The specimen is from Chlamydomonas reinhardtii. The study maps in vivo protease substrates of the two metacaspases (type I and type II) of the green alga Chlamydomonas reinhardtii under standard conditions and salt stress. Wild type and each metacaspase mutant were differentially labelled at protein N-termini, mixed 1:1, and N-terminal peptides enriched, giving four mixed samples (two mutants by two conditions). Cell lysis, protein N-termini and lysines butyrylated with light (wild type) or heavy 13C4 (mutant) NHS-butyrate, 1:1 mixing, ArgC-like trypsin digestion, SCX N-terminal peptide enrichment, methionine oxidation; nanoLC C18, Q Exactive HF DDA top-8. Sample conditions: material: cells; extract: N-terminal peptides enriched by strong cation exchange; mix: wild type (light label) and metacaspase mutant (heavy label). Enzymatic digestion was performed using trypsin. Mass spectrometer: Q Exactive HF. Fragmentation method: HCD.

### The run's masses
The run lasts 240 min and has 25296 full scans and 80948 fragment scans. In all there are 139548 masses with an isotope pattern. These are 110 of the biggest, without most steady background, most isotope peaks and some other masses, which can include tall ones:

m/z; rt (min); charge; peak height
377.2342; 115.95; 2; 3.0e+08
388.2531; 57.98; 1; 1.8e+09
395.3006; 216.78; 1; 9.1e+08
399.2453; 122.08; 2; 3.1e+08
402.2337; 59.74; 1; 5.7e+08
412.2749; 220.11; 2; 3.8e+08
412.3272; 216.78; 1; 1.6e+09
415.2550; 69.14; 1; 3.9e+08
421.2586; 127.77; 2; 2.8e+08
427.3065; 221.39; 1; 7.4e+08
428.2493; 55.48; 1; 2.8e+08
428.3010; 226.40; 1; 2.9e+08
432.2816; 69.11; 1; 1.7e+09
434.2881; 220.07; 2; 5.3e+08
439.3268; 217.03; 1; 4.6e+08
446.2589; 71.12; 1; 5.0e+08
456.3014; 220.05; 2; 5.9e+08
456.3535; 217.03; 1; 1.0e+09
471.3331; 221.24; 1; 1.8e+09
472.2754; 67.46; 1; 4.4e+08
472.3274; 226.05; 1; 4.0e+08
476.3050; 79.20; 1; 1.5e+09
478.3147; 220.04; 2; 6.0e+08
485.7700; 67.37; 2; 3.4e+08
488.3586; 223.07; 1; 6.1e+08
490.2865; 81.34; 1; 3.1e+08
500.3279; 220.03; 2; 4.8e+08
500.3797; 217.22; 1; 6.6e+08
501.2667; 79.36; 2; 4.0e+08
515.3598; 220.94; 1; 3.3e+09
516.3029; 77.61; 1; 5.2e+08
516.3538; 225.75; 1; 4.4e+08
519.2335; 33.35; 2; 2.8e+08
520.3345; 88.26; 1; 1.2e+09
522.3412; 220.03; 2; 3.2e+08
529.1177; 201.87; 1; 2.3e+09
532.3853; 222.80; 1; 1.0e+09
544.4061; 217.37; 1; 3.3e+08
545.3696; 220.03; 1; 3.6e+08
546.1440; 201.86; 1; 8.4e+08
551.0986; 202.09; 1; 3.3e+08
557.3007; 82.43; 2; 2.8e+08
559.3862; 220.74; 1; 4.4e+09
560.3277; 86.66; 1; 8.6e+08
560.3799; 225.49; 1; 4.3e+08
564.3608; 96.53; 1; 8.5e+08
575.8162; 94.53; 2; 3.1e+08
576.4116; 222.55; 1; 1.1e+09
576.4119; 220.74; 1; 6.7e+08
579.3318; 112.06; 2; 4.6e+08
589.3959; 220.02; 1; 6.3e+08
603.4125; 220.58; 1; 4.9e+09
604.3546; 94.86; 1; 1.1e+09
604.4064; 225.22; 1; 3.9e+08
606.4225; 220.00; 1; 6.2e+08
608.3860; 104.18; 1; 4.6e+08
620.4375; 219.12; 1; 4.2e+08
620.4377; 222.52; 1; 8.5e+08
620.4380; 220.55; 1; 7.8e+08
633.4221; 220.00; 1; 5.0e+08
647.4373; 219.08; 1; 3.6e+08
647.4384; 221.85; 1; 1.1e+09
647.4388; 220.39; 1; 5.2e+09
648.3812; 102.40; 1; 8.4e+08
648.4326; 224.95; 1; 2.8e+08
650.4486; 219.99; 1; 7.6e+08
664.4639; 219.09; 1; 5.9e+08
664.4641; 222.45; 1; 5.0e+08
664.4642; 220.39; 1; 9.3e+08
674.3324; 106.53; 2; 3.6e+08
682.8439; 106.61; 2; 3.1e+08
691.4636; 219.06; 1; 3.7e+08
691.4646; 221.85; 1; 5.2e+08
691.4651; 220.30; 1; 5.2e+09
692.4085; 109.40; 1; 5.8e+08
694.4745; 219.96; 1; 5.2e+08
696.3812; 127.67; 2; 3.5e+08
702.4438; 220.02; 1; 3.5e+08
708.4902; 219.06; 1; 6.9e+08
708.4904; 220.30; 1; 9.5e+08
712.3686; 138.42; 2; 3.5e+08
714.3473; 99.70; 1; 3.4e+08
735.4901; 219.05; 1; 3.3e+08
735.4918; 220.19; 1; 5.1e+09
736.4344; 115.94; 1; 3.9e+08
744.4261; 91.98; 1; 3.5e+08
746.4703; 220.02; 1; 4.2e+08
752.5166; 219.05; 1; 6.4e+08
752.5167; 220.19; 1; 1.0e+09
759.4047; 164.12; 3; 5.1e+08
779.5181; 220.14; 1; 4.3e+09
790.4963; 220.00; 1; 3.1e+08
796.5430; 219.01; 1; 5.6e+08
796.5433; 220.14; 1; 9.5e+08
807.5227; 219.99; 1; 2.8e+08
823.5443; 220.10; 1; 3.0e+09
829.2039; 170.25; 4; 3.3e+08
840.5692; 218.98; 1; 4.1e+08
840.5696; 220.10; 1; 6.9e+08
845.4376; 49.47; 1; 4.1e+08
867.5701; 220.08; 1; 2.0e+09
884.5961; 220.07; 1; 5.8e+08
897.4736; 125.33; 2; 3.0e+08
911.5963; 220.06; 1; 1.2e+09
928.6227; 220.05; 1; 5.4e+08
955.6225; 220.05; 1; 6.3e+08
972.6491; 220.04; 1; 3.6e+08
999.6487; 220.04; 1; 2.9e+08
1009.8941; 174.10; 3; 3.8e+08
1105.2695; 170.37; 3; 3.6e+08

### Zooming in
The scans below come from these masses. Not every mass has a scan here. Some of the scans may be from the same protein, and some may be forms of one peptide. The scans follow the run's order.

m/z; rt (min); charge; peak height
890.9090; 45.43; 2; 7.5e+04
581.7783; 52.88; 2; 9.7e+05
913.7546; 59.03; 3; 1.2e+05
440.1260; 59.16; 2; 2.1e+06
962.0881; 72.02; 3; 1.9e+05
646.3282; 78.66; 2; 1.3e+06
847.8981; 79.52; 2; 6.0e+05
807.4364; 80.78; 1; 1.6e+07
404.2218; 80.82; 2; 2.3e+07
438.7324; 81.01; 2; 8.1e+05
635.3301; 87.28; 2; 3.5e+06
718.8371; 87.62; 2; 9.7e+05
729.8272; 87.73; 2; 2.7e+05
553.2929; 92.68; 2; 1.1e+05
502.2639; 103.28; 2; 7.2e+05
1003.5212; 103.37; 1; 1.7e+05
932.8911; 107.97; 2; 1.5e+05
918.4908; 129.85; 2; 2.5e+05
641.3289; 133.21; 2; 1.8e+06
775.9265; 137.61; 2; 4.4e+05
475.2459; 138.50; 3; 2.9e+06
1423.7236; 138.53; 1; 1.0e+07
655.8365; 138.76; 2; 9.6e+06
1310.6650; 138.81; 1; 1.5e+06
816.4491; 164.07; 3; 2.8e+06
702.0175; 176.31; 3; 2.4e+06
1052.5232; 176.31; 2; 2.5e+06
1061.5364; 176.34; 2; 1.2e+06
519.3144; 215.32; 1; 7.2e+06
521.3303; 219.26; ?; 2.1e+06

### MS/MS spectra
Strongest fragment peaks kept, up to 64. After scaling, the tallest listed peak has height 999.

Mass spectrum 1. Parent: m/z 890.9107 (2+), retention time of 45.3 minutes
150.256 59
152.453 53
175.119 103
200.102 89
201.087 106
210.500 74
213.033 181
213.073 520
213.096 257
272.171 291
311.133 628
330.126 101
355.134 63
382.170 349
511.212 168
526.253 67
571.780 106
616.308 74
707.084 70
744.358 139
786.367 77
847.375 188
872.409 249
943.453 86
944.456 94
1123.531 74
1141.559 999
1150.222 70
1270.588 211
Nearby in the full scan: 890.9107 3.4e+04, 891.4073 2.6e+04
Matches: {"(pyro)-QAQAEEPTAQQQSEPR": "99%"}
From: protein-serine/threonine phosphatase (CHLRE_12g532700v5, A0A2K3D4X0)
Peaks accounted for:
1141.559 y10
311.133 b3
382.170 b4
272.171 y2
872.409 y7
1270.588 y11
511.212 b5
744.358 y6
201.087 internal-AE
175.119 y1
330.126 internal-AEE
944.456 y8 M+1
200.102 internal-AQ
943.453 y8
1123.531 y10-H2O
616.308 y5

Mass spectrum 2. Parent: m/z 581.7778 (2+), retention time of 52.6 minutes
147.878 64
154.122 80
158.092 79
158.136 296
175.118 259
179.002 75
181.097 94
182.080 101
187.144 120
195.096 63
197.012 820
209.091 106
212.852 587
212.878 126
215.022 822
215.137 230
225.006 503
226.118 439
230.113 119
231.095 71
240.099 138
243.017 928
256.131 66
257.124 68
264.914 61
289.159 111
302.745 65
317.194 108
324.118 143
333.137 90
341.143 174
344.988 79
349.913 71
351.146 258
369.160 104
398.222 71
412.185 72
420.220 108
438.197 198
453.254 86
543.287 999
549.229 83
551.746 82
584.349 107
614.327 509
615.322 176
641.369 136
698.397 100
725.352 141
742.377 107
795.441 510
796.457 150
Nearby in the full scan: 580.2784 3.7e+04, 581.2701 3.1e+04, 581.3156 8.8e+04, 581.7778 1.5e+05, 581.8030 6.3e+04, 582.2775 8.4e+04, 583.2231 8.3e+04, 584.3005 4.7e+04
Matches: {"(pyro)-QPDPQAPEAAR": "99%"}
From: Uncharacterized protein (CHLRE_05g241900v5, A0A2K3DSJ4)
Peaks accounted for:
543.287 y5
614.327 y6
175.118 y1
438.197 internal-PDPQ
341.143 internal-DPQ
324.118 b3
725.352 y7-NH3
317.194 y3
420.220 y8++
742.377 y7
209.091 b2
181.097 a2
549.229 b5
158.092 y1-NH3
412.185 internal-DPQA

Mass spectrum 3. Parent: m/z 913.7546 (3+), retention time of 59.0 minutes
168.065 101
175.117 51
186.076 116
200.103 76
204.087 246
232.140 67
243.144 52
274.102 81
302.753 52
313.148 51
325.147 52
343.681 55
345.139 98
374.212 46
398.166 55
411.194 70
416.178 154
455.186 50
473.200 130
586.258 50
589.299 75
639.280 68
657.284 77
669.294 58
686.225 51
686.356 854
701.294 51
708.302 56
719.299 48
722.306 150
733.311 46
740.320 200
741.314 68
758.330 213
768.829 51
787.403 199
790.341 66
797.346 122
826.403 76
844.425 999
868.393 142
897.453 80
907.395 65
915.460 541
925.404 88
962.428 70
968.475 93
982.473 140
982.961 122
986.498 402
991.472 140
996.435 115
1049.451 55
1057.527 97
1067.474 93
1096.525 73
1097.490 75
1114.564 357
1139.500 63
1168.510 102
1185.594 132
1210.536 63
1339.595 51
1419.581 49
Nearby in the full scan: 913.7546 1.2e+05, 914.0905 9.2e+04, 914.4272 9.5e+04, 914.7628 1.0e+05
Matches: {"ASDAAGPSTPGGGAAGGGSGAAGAAAGTPGSAAAGR": "99%"}
From: Importin N-terminal domain-containing protein (CHLRE_02g084650v5, A0A2K3E0S6)
Peaks accounted for:
844.425 y10
686.356 y8
915.460 y11
986.498 y12
1114.564 y14
758.330 b9
740.320 b9-H2O
787.403 y9
416.178 b5
982.473 y27-H2O++
991.472 y27++
1185.594 y15
473.200 b6
982.961 y27-NH3++
1168.510 b15
345.139 b4
1057.527 y13
968.475 y12-H2O
274.102 b3
897.453 y11-H2O
657.284 b8
200.103 internal-AAG
826.403 y10-H2O
1097.490 b14
589.299 y7
639.280 b8-H2O
232.140 y2
398.166 b5-H2O
343.681 y8++
313.148 internal-AGPS
1339.595 b18
175.117 y1
455.186 b6-H2O
374.212 y4

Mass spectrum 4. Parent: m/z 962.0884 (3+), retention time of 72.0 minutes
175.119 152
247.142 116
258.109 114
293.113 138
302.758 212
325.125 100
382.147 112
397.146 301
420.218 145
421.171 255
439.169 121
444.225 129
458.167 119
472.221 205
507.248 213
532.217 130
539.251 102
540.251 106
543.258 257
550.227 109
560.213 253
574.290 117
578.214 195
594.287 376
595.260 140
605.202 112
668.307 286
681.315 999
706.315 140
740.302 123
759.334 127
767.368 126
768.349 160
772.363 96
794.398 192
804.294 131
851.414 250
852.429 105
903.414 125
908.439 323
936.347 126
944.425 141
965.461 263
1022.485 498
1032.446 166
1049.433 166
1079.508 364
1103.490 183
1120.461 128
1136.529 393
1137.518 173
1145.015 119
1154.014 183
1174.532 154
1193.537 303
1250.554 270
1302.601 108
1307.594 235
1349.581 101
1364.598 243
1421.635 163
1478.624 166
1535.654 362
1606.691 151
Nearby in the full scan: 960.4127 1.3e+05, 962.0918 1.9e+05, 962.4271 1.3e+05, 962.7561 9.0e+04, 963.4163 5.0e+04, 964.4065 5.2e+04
Matches: {"EGGGGGYPM(ox)GGIASAAGGGGGGGGGGGGGISSSGSTR": "99%"}
From: Uncharacterized protein (CHLRE_15g634750v5, A0A2K3CWC7)
Peaks accounted for:
681.315 y7
1022.485 y12
1136.529 y14
594.287 y6
1079.508 y13
1535.654 y21
908.439 y10
1193.537 y15
397.146 b6-H2O
1250.554 y16
965.461 y11
543.258 internal-PM(ox)GGIA
560.213 b7-H2O
851.414 y9
1364.598 y18
1307.594 y17
507.248 y5
472.221 internal-PM(ox)GGI
578.214 b7
794.398 y8
1154.014 y30++
1049.433 b12
1421.635 y19
768.349 y21++
175.119 y1
1606.691 y22
420.218 y4
804.294 b9-H2O
1120.461 b13
759.334 y21-H2O++
936.347 b11
1145.015 y30-H2O++
550.227 a7
540.251 y13++
1349.581 b16

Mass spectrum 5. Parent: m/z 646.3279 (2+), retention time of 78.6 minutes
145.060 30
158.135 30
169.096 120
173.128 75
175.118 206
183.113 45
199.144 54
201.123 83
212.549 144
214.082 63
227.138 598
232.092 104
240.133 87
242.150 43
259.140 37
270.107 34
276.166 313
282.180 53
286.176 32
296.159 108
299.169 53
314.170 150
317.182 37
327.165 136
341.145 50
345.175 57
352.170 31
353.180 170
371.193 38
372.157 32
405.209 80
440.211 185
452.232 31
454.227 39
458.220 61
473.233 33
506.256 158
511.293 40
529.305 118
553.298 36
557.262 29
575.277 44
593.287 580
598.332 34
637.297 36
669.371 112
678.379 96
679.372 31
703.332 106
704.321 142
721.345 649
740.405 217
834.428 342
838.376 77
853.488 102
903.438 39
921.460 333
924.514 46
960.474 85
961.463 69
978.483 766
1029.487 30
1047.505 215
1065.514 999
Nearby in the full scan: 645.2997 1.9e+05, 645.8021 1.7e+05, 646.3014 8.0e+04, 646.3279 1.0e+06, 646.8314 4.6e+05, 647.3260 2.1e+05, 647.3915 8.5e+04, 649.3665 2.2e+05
Matches: {"(ac)-AISGSLQSTETR": "99%"}
From: Uncharacterized protein (CHLRE_05g244850v5, A8I5E8)
Peaks accounted for:
1065.514 y10
978.483 y9
721.345 y6
227.138 b2
593.287 y5
834.428 y7
921.460 y8
276.166 y2
1047.505 y10-H2O
175.118 y1
440.211 b5-H2O
353.180 b4-H2O
506.256 y4
314.170 b3
704.321 y6-NH3
296.159 b3-H2O
703.332 y6-H2O
232.092 internal-SGS
960.474 y9-H2O
201.123 internal-IS
405.209 y3
173.128 internal-IS-CO
961.463 y9-NH3
214.082 internal-SGS-H2O
458.220 b5
345.175 internal-ISGS
199.144 a2
183.113 internal-IS-H2O
575.277 y5-H2O
242.150 internal-LQ
371.193 b4
259.140 y2-NH3
553.298 b6-H2O
286.176 a3
452.232 y8-H2O++
352.170 y6-H2O++
145.060 internal-SG

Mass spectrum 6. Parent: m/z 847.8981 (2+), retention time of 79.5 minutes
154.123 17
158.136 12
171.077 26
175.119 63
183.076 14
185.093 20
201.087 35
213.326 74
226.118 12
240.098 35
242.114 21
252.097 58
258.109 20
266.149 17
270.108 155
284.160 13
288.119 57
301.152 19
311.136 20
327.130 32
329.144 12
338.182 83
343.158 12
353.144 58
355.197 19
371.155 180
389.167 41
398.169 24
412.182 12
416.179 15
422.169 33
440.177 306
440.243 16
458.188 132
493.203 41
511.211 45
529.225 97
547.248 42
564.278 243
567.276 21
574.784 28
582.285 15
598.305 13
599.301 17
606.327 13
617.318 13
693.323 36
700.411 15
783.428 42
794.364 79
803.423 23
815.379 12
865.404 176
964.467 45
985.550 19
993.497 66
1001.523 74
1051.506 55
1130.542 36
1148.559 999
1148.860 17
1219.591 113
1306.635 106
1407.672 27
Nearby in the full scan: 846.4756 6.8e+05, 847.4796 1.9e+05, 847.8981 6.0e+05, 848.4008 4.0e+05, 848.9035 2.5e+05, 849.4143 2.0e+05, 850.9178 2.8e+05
Matches: {"(ac)-ASSTSAPSVATEPEYR": "99%"}
From: MINDY deubiquitinase domain-containing protein (CHLRE_06g304850v5, A0A2K3DR81)
Peaks accounted for:
1148.559 y10
564.278 y4
371.155 b4-H2O
865.404 y7
270.108 b3-H2O
458.188 b5-H2O
1219.591 y11
1306.635 y12
529.225 b6-H2O
338.182 y2
794.364 y6
175.119 y1
288.119 b3
1051.506 y9
964.467 y8
547.248 y4-NH3
389.167 b4
1130.542 y10-H2O
693.323 y5
201.087 b2
574.784 y10++
1407.672 y13
185.093 internal-PS
355.197 internal-APSV
266.149 internal-PSV-H2O
183.076 b2-H2O
284.160 internal-PSV
343.158 internal-SAPS

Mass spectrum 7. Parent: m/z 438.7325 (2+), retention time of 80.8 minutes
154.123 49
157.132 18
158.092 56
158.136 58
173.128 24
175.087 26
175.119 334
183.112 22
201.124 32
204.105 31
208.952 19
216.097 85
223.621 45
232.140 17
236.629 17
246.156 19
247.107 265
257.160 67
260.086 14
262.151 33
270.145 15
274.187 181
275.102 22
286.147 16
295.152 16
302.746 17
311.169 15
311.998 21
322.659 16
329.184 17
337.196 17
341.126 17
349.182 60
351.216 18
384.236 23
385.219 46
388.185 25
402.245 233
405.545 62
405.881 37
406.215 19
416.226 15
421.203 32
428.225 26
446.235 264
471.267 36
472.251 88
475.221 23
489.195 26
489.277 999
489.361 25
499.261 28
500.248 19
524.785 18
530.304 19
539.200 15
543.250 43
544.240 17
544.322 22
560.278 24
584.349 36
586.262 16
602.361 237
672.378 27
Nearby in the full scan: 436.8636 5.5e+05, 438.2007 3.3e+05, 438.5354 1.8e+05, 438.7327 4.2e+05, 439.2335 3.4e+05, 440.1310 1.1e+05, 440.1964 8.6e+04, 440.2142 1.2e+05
Matches: {"(pyro)-QYLSQVR": "95%"}
From: Pre-mRNA-splicing factor SPF27 (CHLRE_17g697350v5, A0A2K3CNP4)
Peaks accounted for:
489.277 y4
175.119 y1
247.107 a2
602.361 y5
402.245 y3
274.187 y2
472.251 y4-NH3
216.097 internal-SQ
257.160 y2-NH3
158.092 y1-NH3
385.219 y3-NH3
584.349 y5-H2O
471.267 y4-H2O
201.124 internal-LS
388.185 b3
173.128 internal-LS-CO
475.221 b4
384.236 y3-H2O
275.102 b2
183.112 internal-LS-H2O
329.184 internal-LSQ
236.629 y4-NH3++
311.169 internal-LSQ-H2O

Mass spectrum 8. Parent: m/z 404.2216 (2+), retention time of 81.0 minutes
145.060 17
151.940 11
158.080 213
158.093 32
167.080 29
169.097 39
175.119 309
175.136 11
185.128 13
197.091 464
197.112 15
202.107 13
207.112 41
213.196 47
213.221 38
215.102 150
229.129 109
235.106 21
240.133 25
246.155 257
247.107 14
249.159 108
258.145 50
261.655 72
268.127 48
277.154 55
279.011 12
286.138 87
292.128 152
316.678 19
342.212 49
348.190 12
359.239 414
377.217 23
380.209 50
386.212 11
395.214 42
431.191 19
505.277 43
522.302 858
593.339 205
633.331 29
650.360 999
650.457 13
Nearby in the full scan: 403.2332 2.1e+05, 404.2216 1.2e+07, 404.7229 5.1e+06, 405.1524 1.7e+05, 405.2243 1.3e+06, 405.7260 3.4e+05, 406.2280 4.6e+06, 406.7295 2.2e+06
Matches: {"VDAYLAR": "98%"}
From: Uncharacterized protein (CHLRE_08g369250v5, A0A2K3DH26)
Peaks accounted for:
522.302 y4
197.091 b2-H2O
359.239 y3
175.119 y1
246.155 y2
593.339 y5
215.102 b2
229.129 y2-NH3
249.159 internal-YL-CO
286.138 b3
261.655 y4++
277.154 internal-YL
258.145 a3
342.212 y3-NH3
268.127 b3-H2O
505.277 y4-NH3
395.214 parent-H2O++
207.112 internal-AY-CO
158.093 y1-NH3
235.106 internal-AY
431.191 b4-H2O
185.128 internal-LA
348.190 internal-AYL

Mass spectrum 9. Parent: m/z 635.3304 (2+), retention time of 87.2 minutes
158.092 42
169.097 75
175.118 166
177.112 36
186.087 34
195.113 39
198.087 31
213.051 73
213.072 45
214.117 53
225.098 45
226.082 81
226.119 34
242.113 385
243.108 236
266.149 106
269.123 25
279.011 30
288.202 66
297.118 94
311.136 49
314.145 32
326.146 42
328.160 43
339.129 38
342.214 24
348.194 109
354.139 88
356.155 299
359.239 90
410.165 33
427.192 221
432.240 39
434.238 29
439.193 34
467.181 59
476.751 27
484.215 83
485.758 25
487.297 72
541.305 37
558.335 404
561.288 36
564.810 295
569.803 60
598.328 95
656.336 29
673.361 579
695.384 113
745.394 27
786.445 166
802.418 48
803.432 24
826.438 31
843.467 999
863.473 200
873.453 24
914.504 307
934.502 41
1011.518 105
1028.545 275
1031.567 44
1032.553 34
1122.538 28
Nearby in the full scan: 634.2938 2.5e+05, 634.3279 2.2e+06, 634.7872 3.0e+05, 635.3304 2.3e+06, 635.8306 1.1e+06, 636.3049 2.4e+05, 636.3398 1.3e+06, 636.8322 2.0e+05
Matches: {"(ac)-AQNAGIDAQALR": "99%"}
From: MIF4G domain-containing protein (CHLRE_17g729250v5, A0A2K3CQV6)
Peaks accounted for:
843.467 y8
673.361 y6
558.335 y5
242.113 b2
914.504 y9
356.155 b3
1028.545 y10
243.108 internal-QN
427.192 b4
175.118 y1
786.445 y7
1011.518 y10-NH3
359.239 y3
484.215 b5
487.297 y4
288.202 y2
569.803 y11-H2O++
214.117 a2
328.160 a3
158.092 y1-NH3
339.129 b3-NH3
541.305 y5-NH3
186.087 internal-NA
410.165 b4-NH3
314.145 internal-QNA
826.438 y8-NH3
656.336 y6-NH3
342.214 y3-NH3

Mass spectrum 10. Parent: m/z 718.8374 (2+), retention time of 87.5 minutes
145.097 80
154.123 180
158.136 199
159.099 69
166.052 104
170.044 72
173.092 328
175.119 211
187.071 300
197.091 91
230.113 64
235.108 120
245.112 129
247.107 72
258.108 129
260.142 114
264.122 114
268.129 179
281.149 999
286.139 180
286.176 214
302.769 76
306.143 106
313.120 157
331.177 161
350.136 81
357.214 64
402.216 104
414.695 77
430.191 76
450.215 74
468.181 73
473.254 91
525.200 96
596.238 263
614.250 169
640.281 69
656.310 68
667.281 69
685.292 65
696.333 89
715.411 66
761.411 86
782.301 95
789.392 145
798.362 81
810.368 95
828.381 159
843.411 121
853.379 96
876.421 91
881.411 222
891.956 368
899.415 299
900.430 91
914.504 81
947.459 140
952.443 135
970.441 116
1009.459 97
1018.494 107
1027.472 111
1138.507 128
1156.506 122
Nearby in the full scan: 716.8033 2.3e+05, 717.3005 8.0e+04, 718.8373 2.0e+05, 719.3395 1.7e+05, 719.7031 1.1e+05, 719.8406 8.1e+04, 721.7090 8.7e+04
Matches: {"TALAGEGGGGGAAGEYV": "98%"}
From: Protein KTI12 homolog (CHLRE_17g711050v5, A0A2K3CPM1)
Peaks accounted for:
281.149 y2
173.092 b2
899.415 b12
881.411 b12-H2O
286.176 b3
828.381 b11
952.443 b13-H2O
258.108 internal-AGE
1138.507 b15-H2O
1156.506 b15
970.441 b13
1027.472 b14
1009.459 b14-H2O
810.368 b11-H2O
696.333 b9-H2O
350.136 internal-GEY
145.097 a2
357.214 b4

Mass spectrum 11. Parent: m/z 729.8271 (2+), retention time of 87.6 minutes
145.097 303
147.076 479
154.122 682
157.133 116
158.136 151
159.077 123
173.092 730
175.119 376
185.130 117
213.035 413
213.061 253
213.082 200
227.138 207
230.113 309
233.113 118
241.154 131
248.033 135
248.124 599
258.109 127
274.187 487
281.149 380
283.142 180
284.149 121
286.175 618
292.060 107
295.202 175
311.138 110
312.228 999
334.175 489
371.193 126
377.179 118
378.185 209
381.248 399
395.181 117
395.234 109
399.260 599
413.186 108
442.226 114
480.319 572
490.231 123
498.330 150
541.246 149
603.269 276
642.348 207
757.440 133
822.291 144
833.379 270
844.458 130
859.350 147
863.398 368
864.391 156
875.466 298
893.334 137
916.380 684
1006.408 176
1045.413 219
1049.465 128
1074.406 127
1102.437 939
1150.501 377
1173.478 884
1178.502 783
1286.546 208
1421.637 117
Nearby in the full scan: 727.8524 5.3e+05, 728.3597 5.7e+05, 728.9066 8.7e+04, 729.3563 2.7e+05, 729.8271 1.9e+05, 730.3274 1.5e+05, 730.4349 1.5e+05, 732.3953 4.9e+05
Matches: unknown

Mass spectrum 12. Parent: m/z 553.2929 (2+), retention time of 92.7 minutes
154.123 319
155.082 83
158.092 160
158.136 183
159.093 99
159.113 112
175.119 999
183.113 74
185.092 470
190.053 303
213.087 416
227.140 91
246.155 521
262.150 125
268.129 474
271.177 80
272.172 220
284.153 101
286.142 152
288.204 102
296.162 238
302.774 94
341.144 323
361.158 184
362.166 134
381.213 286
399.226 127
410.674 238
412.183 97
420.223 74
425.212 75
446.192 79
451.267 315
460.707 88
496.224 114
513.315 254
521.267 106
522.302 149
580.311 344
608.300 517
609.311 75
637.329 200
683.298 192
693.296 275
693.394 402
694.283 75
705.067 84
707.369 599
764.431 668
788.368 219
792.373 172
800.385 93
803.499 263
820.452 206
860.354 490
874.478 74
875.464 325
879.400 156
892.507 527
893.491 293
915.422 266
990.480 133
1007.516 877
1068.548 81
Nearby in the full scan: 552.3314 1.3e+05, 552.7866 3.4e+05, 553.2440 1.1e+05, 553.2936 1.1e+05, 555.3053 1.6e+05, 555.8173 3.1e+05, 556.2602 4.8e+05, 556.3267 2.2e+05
Matches: {"(ac)-AATLVSTASSR": "99%"}
From: Uncharacterized protein (CHLRE_01g061077v5, A8JCS8)
Peaks accounted for:
175.119 y1
707.369 y7
608.300 y6
268.129 b3-H2O
185.092 b2
381.213 b4-H2O
820.452 y8
158.092 y1-NH3
286.142 b3
399.226 b4
262.150 y2
521.267 y5
420.223 y4

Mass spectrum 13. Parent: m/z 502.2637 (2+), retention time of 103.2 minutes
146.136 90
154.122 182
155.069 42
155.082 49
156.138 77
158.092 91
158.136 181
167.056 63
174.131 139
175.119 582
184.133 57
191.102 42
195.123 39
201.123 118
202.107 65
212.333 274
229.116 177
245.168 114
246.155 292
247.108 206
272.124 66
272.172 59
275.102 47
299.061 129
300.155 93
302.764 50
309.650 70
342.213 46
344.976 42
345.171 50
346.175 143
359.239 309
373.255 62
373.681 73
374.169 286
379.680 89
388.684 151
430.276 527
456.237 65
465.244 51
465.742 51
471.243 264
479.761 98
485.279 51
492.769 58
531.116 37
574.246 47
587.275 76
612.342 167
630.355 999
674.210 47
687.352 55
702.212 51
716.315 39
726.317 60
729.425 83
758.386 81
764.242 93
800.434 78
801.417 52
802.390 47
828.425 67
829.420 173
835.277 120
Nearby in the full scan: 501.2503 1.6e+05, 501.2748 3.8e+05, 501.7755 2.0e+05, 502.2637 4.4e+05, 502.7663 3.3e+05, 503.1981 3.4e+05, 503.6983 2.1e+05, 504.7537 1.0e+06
Matches: {"(pyro)-QYVEAALAR": "99%"}
From: Importin N-terminal domain-containing protein (CHLRE_16g685901v5, A0A2K3CUQ9)
Peaks accounted for:
630.355 y6
175.119 y1
430.276 y4
359.239 y3
246.155 y2
374.169 b3
247.108 a2
229.116 internal-VE
612.342 y6-H2O
346.175 a3
201.123 internal-VE-CO
300.155 internal-VEA
158.092 y1-NH3
729.425 y7
272.124 internal-EAA
275.102 b2
574.246 b5
342.213 y3-NH3

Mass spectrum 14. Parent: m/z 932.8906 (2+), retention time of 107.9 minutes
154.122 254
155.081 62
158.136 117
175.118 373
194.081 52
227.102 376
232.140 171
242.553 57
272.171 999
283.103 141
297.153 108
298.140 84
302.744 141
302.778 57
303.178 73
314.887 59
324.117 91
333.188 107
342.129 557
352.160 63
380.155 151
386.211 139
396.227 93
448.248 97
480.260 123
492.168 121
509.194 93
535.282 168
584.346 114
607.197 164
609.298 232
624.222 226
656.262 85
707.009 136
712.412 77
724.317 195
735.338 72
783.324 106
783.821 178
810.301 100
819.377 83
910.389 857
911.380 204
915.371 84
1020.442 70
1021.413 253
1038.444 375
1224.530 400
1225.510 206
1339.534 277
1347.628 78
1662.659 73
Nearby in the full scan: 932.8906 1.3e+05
Matches: {"QGNPEDWQGEDEFTGR": "99%"}
From: GYF domain-containing protein (CHLRE_17g738850v5, A0A2K3CRK8)
Peaks accounted for:
910.389 y8
342.129 internal-PED
1224.530 y10
227.102 internal-PE
1038.444 y9
175.118 y1
1339.534 y11
1021.413 y9-NH3
609.298 y5
624.222 b6-NH3
724.317 y6
783.821 y13++ M+1
232.140 y2
380.155 b4-NH3
283.103 b3-NH3
480.260 y4
333.188 y3
783.324 y13++
810.301 b7-NH3
509.194 b5-NH3
324.117 internal-PED-H2O
656.262 internal-PEDWQ
1662.659 y14-NH3
1020.442 y9-H2O

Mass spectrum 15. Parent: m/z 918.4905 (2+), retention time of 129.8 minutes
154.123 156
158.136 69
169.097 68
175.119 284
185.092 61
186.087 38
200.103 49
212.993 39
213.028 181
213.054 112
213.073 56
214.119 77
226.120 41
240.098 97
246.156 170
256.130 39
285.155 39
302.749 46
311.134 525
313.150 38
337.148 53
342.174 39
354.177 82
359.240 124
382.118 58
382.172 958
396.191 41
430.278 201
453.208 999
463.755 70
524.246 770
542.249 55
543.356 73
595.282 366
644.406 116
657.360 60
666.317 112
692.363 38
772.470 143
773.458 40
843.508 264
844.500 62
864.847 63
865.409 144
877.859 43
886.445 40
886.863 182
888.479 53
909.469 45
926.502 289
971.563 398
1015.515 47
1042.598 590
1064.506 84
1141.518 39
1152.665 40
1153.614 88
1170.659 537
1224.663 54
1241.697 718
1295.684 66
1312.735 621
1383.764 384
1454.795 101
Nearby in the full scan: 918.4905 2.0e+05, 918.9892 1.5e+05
Matches: {"(pyro)-QQAAAAAAQAQAQTLALAR": "99%"}
From: histidine kinase (CHLRE_11g467678v5, A0A2K3D7N7)
Peaks accounted for:
453.208 b5
382.172 b4
524.246 b6
1241.697 y12
1312.735 y13
1042.598 y10
1170.659 y11
311.134 b3
971.563 y9
1383.764 y14
595.282 b7
175.119 y1
843.508 y8
430.278 y4
246.156 y2
865.409 b10
772.470 y7
359.240 y3
644.406 y6
666.317 b8
1454.795 y15
240.098 b2
1064.506 b12
354.177 a4
214.119 internal-AAA
543.356 y5
1224.663 y12-NH3
200.103 internal-QA
342.174 internal-QAAA
285.155 internal-AAAA

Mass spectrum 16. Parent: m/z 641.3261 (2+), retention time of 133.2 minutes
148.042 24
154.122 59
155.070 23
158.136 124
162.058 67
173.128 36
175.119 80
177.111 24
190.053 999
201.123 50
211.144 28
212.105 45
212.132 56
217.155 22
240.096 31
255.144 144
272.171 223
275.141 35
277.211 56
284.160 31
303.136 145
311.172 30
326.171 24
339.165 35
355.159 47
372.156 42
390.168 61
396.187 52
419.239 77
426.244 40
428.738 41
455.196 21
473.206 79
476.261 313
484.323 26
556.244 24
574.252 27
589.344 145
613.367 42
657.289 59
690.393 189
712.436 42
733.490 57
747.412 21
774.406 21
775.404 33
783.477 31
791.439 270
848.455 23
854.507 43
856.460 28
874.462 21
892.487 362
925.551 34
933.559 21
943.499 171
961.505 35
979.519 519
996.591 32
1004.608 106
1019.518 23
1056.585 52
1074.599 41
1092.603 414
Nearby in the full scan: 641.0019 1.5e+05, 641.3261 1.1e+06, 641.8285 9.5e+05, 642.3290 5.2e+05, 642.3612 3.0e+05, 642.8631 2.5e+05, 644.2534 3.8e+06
Matches: {"(ac)-M(ox)LSTTTIGFPR": "99%"}
From: 5-methyltetrahydropteroyltriglutamate--homocysteine S-methyltransferase (CHLRE_03g180750v5, A8JH37)
Peaks accounted for:
190.053 b1
979.519 y9
1092.603 y10
892.487 y8
476.261 y4
791.439 y7
272.171 y2
690.393 y6
589.344 y5
303.136 b2
255.144 y2-NH3
175.119 y1
473.206 b4-H2O
419.239 y3
162.058 a1
390.168 b3
201.123 internal-LS
372.156 b3-H2O
1074.599 y10-H2O
173.128 internal-LS-CO
275.141 a2
961.505 y9-H2O
574.252 b5-H2O
326.171 b3-CH4SO
774.406 y7-NH3

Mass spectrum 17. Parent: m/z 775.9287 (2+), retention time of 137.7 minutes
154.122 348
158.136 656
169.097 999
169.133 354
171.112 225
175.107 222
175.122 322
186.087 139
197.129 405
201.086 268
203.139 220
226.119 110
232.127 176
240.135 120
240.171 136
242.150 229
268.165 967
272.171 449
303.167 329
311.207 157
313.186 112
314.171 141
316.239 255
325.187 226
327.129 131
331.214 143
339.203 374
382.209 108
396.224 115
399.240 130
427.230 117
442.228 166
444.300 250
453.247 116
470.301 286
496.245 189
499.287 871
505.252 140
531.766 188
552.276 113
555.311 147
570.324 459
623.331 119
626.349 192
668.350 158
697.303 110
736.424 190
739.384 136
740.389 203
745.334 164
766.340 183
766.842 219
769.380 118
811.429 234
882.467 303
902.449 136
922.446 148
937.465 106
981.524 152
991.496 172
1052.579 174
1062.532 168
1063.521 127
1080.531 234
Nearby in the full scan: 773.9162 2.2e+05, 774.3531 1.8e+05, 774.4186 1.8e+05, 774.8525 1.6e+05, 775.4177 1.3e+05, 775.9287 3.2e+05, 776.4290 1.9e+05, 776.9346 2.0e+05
Matches: {"AELQLAGGAAVAPVAGGV": "99%"}
From: 5-methyltetrahydropteroyltriglutamate--homocysteine S-methyltransferase (CHLRE_03g180750v5, A8JH37)
Peaks accounted for:
268.165 internal-VAP
499.287 y6
570.324 y7
339.203 internal-AVAP
303.167 y4
882.467 b10
201.086 b2
811.429 b9
242.150 internal-LAG
325.187 internal-PVAG
175.107 y2
740.389 b8
626.349 b6
232.127 y3
1052.579 b12
442.228 b4
981.524 b11
555.311 b5
314.171 b3
186.087 internal-AGG
313.186 internal-QLA
382.209 internal-PVAGG

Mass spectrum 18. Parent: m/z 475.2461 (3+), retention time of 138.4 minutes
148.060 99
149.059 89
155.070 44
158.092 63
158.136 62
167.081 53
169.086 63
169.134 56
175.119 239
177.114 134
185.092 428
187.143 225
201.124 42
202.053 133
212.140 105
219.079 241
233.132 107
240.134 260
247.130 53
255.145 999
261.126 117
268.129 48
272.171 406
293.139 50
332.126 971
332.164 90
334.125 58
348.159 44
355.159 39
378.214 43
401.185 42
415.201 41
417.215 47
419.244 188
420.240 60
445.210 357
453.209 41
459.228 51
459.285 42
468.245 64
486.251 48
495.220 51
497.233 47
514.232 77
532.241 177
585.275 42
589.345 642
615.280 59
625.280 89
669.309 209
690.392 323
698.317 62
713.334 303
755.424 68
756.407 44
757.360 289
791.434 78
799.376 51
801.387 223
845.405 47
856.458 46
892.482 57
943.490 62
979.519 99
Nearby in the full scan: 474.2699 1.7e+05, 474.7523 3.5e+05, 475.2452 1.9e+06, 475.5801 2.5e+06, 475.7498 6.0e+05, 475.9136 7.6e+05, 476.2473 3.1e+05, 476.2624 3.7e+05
Against scan 16, the neutral mass is about 142.08 Da heavier. The peaks in common include scan 16's y1, y2, y3, y5, y6, y7, y8 and y9. Shifted by that mass: scan 16's b1 to 332.126 (b3 here), b2 to 445.210 (b4 here), b3 to 532.241 (b5 here).
Matches: {"(ac)-AAM(ox)LSTTTIGFPR": "99%"}
From: 5-methyltetrahydropteroyltriglutamate--homocysteine S-methyltransferase (CHLRE_03g180750v5, A8JH37)
Peaks accounted for:
255.145 y2-NH3
332.126 b3
589.345 y5
185.092 b2
272.171 y2
445.210 b4
690.392 y6
219.079 internal-AM(ox)
175.119 y1
419.244 y3
532.241 b5
261.126 internal-M(ox)L
233.132 internal-M(ox)L-CO
979.519 y9
332.164 internal-AM(ox)L
791.434 y7
514.232 b5-H2O
468.245 b5-CH4SO
158.092 y1-NH3
615.280 b6-H2O
892.482 y8
167.081 b2-H2O
459.228 y4-NH3
268.129 b3-CH4SO
417.215 a4
348.159 internal-M(ox)LS
201.124 internal-LS

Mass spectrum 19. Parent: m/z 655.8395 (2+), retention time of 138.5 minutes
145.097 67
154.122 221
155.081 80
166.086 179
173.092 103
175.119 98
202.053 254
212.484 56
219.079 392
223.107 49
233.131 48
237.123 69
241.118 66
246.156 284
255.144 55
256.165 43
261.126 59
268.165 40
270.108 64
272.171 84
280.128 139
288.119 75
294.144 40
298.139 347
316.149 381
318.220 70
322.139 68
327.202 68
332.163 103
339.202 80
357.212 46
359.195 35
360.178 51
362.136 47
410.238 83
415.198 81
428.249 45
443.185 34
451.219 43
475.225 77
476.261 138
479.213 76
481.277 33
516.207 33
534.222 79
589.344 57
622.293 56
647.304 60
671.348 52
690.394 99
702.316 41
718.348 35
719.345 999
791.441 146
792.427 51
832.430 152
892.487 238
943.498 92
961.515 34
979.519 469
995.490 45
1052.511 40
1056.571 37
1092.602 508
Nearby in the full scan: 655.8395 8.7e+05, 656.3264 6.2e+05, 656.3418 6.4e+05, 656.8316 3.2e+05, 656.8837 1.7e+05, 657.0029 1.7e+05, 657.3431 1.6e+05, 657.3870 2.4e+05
Compared with scan 16, the neutral mass is about 29.03 Da heavier. Shared peaks include that scan's y2, y4, y5, y6, y7, y8, y9 and y10. Shifted by that mass: that scan's b1 to 219.079 (b2 here), b2 to 332.163 (b3 here).
Matches: {"AM(ox)LSTTTIGFPR": "99%"}
From: 5-methyltetrahydropteroyltriglutamate--homocysteine S-methyltransferase (CHLRE_03g180750v5, A8JH37)
Peaks accounted for:
1092.602 y10
979.519 y9
219.079 b2
892.487 y8
791.441 y7
476.261 y4
332.163 b3
690.394 y6
175.119 y1
272.171 y2
155.081 b2-CH4SO
589.344 y5
255.144 y2-NH3
268.165 b3-CH4SO
961.515 y9-H2O

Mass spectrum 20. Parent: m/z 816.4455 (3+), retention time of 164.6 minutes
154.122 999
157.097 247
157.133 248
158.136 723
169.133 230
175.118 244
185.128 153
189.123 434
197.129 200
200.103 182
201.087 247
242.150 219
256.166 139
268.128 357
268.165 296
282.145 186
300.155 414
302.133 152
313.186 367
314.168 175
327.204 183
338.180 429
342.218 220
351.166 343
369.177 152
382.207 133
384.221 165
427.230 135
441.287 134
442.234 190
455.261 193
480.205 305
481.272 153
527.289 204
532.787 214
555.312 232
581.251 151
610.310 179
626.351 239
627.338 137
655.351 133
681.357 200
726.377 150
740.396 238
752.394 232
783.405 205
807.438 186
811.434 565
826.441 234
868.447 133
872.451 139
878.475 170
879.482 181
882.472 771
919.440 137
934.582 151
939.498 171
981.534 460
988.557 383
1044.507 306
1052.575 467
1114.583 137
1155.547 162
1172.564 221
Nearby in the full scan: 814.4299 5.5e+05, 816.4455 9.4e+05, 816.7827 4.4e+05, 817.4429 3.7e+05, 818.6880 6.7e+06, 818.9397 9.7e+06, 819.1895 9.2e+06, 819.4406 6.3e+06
Compared with scan 17, the neutral mass is about 896.47 Da heavier. Recurring here: scan 17's b4, b5, b6, b8, b9, b10, b11 and b12.
Matches: {"AELQLAGGAAVAPVAGGVEAAGKGAALGA": "90%"}
From: 5-methyltetrahydropteroyltriglutamate--homocysteine S-methyltransferase (CHLRE_03g180750v5, A8JH37)
Peaks accounted for:
882.472 b10
811.434 b9
1052.575 b12
981.534 b11
300.155 internal-VEA
313.186 y4-H2O
268.165 internal-VAP
201.087 b2
626.351 b6
740.396 b8
555.312 b5
242.150 y3-H2O
527.289 y13-H2O++
442.234 b4
282.145 internal-VEA-H2O
200.103 internal-GAA
314.168 b3
256.166 internal-AAL
627.338 y8-NH3
382.207 internal-PVAGG

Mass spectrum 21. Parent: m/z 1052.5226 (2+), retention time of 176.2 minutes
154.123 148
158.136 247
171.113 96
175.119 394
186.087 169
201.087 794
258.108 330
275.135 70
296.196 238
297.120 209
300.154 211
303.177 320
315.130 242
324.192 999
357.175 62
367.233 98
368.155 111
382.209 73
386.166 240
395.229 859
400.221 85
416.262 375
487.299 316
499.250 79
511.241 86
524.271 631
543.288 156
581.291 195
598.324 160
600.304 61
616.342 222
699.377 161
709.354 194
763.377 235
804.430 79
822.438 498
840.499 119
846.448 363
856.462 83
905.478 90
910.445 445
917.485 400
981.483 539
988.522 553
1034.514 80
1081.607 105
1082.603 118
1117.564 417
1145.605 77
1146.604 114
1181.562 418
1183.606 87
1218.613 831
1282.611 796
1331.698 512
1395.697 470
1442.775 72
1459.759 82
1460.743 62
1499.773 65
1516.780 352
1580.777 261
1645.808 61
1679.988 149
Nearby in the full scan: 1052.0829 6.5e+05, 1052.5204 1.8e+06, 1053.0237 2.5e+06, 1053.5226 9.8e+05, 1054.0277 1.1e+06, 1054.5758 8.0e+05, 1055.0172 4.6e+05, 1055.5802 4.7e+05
Matches: {"(pyro)-QLVAEGQLTEAAFM(ox)EALQR": "99%"}
From: Uncharacterized protein (CHLRE_08g372000v5, A0A2K3DH99)
Peaks accounted for:
324.192 b3
395.229 b4
1218.613 y11-CH4SO
1282.611 y11
201.087 internal-AE
524.271 b5
988.522 y9-CH4SO
981.483 y8
1331.698 y12-CH4SO
822.438 b8
1395.697 y12
910.445 y7
1181.562 y10
1117.564 y10-CH4SO
917.485 y8-CH4SO
175.119 y1
416.262 y3
846.448 y7-CH4SO
1516.780 y14-CH4SO
258.108 internal-AEG
303.177 y2
487.299 y4
1580.777 y14
315.130 internal-EGQ
386.166 internal-AEGQ
296.196 a3
763.377 y6
616.342 y5
300.154 internal-VAE
297.120 internal-EGQ-H2O
581.291 b6
709.354 b7
186.087 internal-GQ
699.377 y6-CH4SO
367.233 a4
171.113 internal-VA
905.478 b9-H2O
400.221 internal-GQLT
1459.759 y13-CH4SO
1034.514 b10-H2O
804.430 b8-H2O
357.175 internal-VAEG
1645.808 y15-CH4SO

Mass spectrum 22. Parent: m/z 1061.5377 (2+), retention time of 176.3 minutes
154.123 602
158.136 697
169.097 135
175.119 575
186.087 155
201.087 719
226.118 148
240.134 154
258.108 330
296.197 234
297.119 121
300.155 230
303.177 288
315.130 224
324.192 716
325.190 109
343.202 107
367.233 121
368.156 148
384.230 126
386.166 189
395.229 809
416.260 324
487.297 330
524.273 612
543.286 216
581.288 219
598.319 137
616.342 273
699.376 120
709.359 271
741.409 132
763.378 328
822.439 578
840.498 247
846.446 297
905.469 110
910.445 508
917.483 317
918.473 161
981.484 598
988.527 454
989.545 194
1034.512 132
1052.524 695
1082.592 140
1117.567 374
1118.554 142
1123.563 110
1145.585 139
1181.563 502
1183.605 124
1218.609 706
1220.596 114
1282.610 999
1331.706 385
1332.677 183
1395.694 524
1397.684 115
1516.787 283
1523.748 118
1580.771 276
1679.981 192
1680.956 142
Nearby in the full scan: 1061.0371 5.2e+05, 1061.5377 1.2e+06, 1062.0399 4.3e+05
Matches: {"QLVAEGQLTEAAFM(ox)EALQR picked at isotope +1": "98%"}
From: Uncharacterized protein (CHLRE_08g372000v5, A0A2K3DH99)
Peaks accounted for:
1282.610 y11
395.229 b4-NH3
201.087 internal-AE
324.192 b3-NH3
1218.609 y11-CH4SO
1052.524 y9
524.273 b5-NH3
981.484 y8
822.439 b8-NH3
175.119 y1
1395.694 y12
910.445 y7
1181.563 y10
988.527 y9-CH4SO
1117.567 y10-CH4SO
258.108 internal-AEG
487.297 y4
763.378 y6
416.260 y3
917.483 y8-CH4SO
846.446 y7-CH4SO
303.177 y2
1580.771 y14
616.342 y5
300.155 internal-VAE
315.130 internal-EGQ
581.288 b6-NH3
386.166 internal-AEGQ
186.087 internal-GQ
598.319 b6
1034.512 y9-H2O
297.119 internal-EGQ-H2O
699.376 y6-CH4SO
1523.748 y13
1123.563 b11-NH3

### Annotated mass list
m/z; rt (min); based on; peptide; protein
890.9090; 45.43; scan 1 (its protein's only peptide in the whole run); (pyro)-QAQAEEPTAQQQSEPR; protein-serine/threonine phosphatase (A0A2K3D4X0) (rests on one peptide)
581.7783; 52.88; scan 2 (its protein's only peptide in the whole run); (pyro)-QPDPQAPEAAR; Uncharacterized protein (A0A2K3DSJ4) (rests on one peptide)
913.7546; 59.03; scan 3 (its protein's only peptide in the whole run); ASDAAGPSTPGGGAAGGGSGAAGAAAGTPGSAAAGR; Importin N-terminal domain-containing protein (A0A2K3E0S6) (rests on one peptide)
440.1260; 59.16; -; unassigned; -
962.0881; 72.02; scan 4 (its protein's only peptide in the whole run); EGGGGGYPM(ox)GGIASAAGGGGGGGGGGGGGISSSGSTR; Uncharacterized protein (A0A2K3CWC7) (rests on one peptide)
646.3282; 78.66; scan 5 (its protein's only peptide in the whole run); (ac)-AISGSLQSTETR; Uncharacterized protein (A8I5E8) (rests on one peptide)
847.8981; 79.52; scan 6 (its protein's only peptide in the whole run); (ac)-ASSTSAPSVATEPEYR; MINDY deubiquitinase domain-containing protein (A0A2K3DR81) (rests on one peptide)
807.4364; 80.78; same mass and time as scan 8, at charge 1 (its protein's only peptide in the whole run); VDAYLAR; Uncharacterized protein (A0A2K3DH26) (rests on one peptide)
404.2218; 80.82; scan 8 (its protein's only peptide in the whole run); VDAYLAR; Uncharacterized protein (A0A2K3DH26) (rests on one peptide)
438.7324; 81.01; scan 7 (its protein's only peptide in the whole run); (pyro)-QYLSQVR; Pre-mRNA-splicing factor SPF27 (A0A2K3CNP4) (rests on one peptide)
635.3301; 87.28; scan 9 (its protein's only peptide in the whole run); (ac)-AQNAGIDAQALR; MIF4G domain-containing protein (A0A2K3CQV6) (rests on one peptide)
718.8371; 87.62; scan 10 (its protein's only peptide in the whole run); TALAGEGGGGGAAGEYV; Protein KTI12 homolog (A0A2K3CPM1) (rests on one peptide)
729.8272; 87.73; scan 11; unassigned; -
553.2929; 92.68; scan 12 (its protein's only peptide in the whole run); (ac)-AATLVSTASSR; Uncharacterized protein (A8JCS8) (rests on one peptide)
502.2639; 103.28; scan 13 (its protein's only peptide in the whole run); (pyro)-QYVEAALAR; Importin N-terminal domain-containing protein (A0A2K3CUQ9) (rests on one peptide)
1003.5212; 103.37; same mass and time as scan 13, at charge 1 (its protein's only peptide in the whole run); (pyro)-QYVEAALAR; Importin N-terminal domain-containing protein (A0A2K3CUQ9) (rests on one peptide)
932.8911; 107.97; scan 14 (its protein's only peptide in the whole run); QGNPEDWQGEDEFTGR; GYF domain-containing protein (A0A2K3CRK8) (rests on one peptide)
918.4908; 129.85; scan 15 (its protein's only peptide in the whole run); (pyro)-QQAAAAAAQAQAQTLALAR; histidine kinase (A0A2K3D7N7) (rests on one peptide)
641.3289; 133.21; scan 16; (ac)-M(ox)LSTTTIGFPR; 5-methyltetrahydropteroyltriglutamate--homocysteine S-methyltransferase (A8JH37)
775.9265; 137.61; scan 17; AELQLAGGAAVAPVAGGV; 5-methyltetrahydropteroyltriglutamate--homocysteine S-methyltransferase (A8JH37)
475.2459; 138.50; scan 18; (ac)-AAM(ox)LSTTTIGFPR; 5-methyltetrahydropteroyltriglutamate--homocysteine S-methyltransferase (A8JH37)
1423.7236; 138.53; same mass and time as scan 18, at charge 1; (ac)-AAM(ox)LSTTTIGFPR; 5-methyltetrahydropteroyltriglutamate--homocysteine S-methyltransferase (A8JH37)
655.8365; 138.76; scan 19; AM(ox)LSTTTIGFPR; 5-methyltetrahydropteroyltriglutamate--homocysteine S-methyltransferase (A8JH37)
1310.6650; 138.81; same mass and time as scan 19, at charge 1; AM(ox)LSTTTIGFPR; 5-methyltetrahydropteroyltriglutamate--homocysteine S-methyltransferase (A8JH37)
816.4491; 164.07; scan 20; AELQLAGGAAVAPVAGGVEAAGKGAALGA; 5-methyltetrahydropteroyltriglutamate--homocysteine S-methyltransferase (A8JH37)
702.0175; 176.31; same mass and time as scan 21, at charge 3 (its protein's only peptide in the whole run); (pyro)-QLVAEGQLTEAAFM(ox)EALQR; Uncharacterized protein (A0A2K3DH99) (rests on one peptide)
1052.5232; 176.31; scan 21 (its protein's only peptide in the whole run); (pyro)-QLVAEGQLTEAAFM(ox)EALQR; Uncharacterized protein (A0A2K3DH99) (rests on one peptide)
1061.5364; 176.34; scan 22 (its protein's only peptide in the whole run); QLVAEGQLTEAAFM(ox)EALQR picked at isotope +1; Uncharacterized protein (A0A2K3DH99) (rests on one peptide)
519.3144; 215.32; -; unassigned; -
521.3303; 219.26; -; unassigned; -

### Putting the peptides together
- Scans 16, 17, 18, 19 and 20: 5 peptides of 5-methyltetrahydropteroyltriglutamate--homocysteine S-methyltransferase (CHLRE_03g180750v5, A8JH37). These scans cover residues 2-14 and 775-803 of its 815 residues.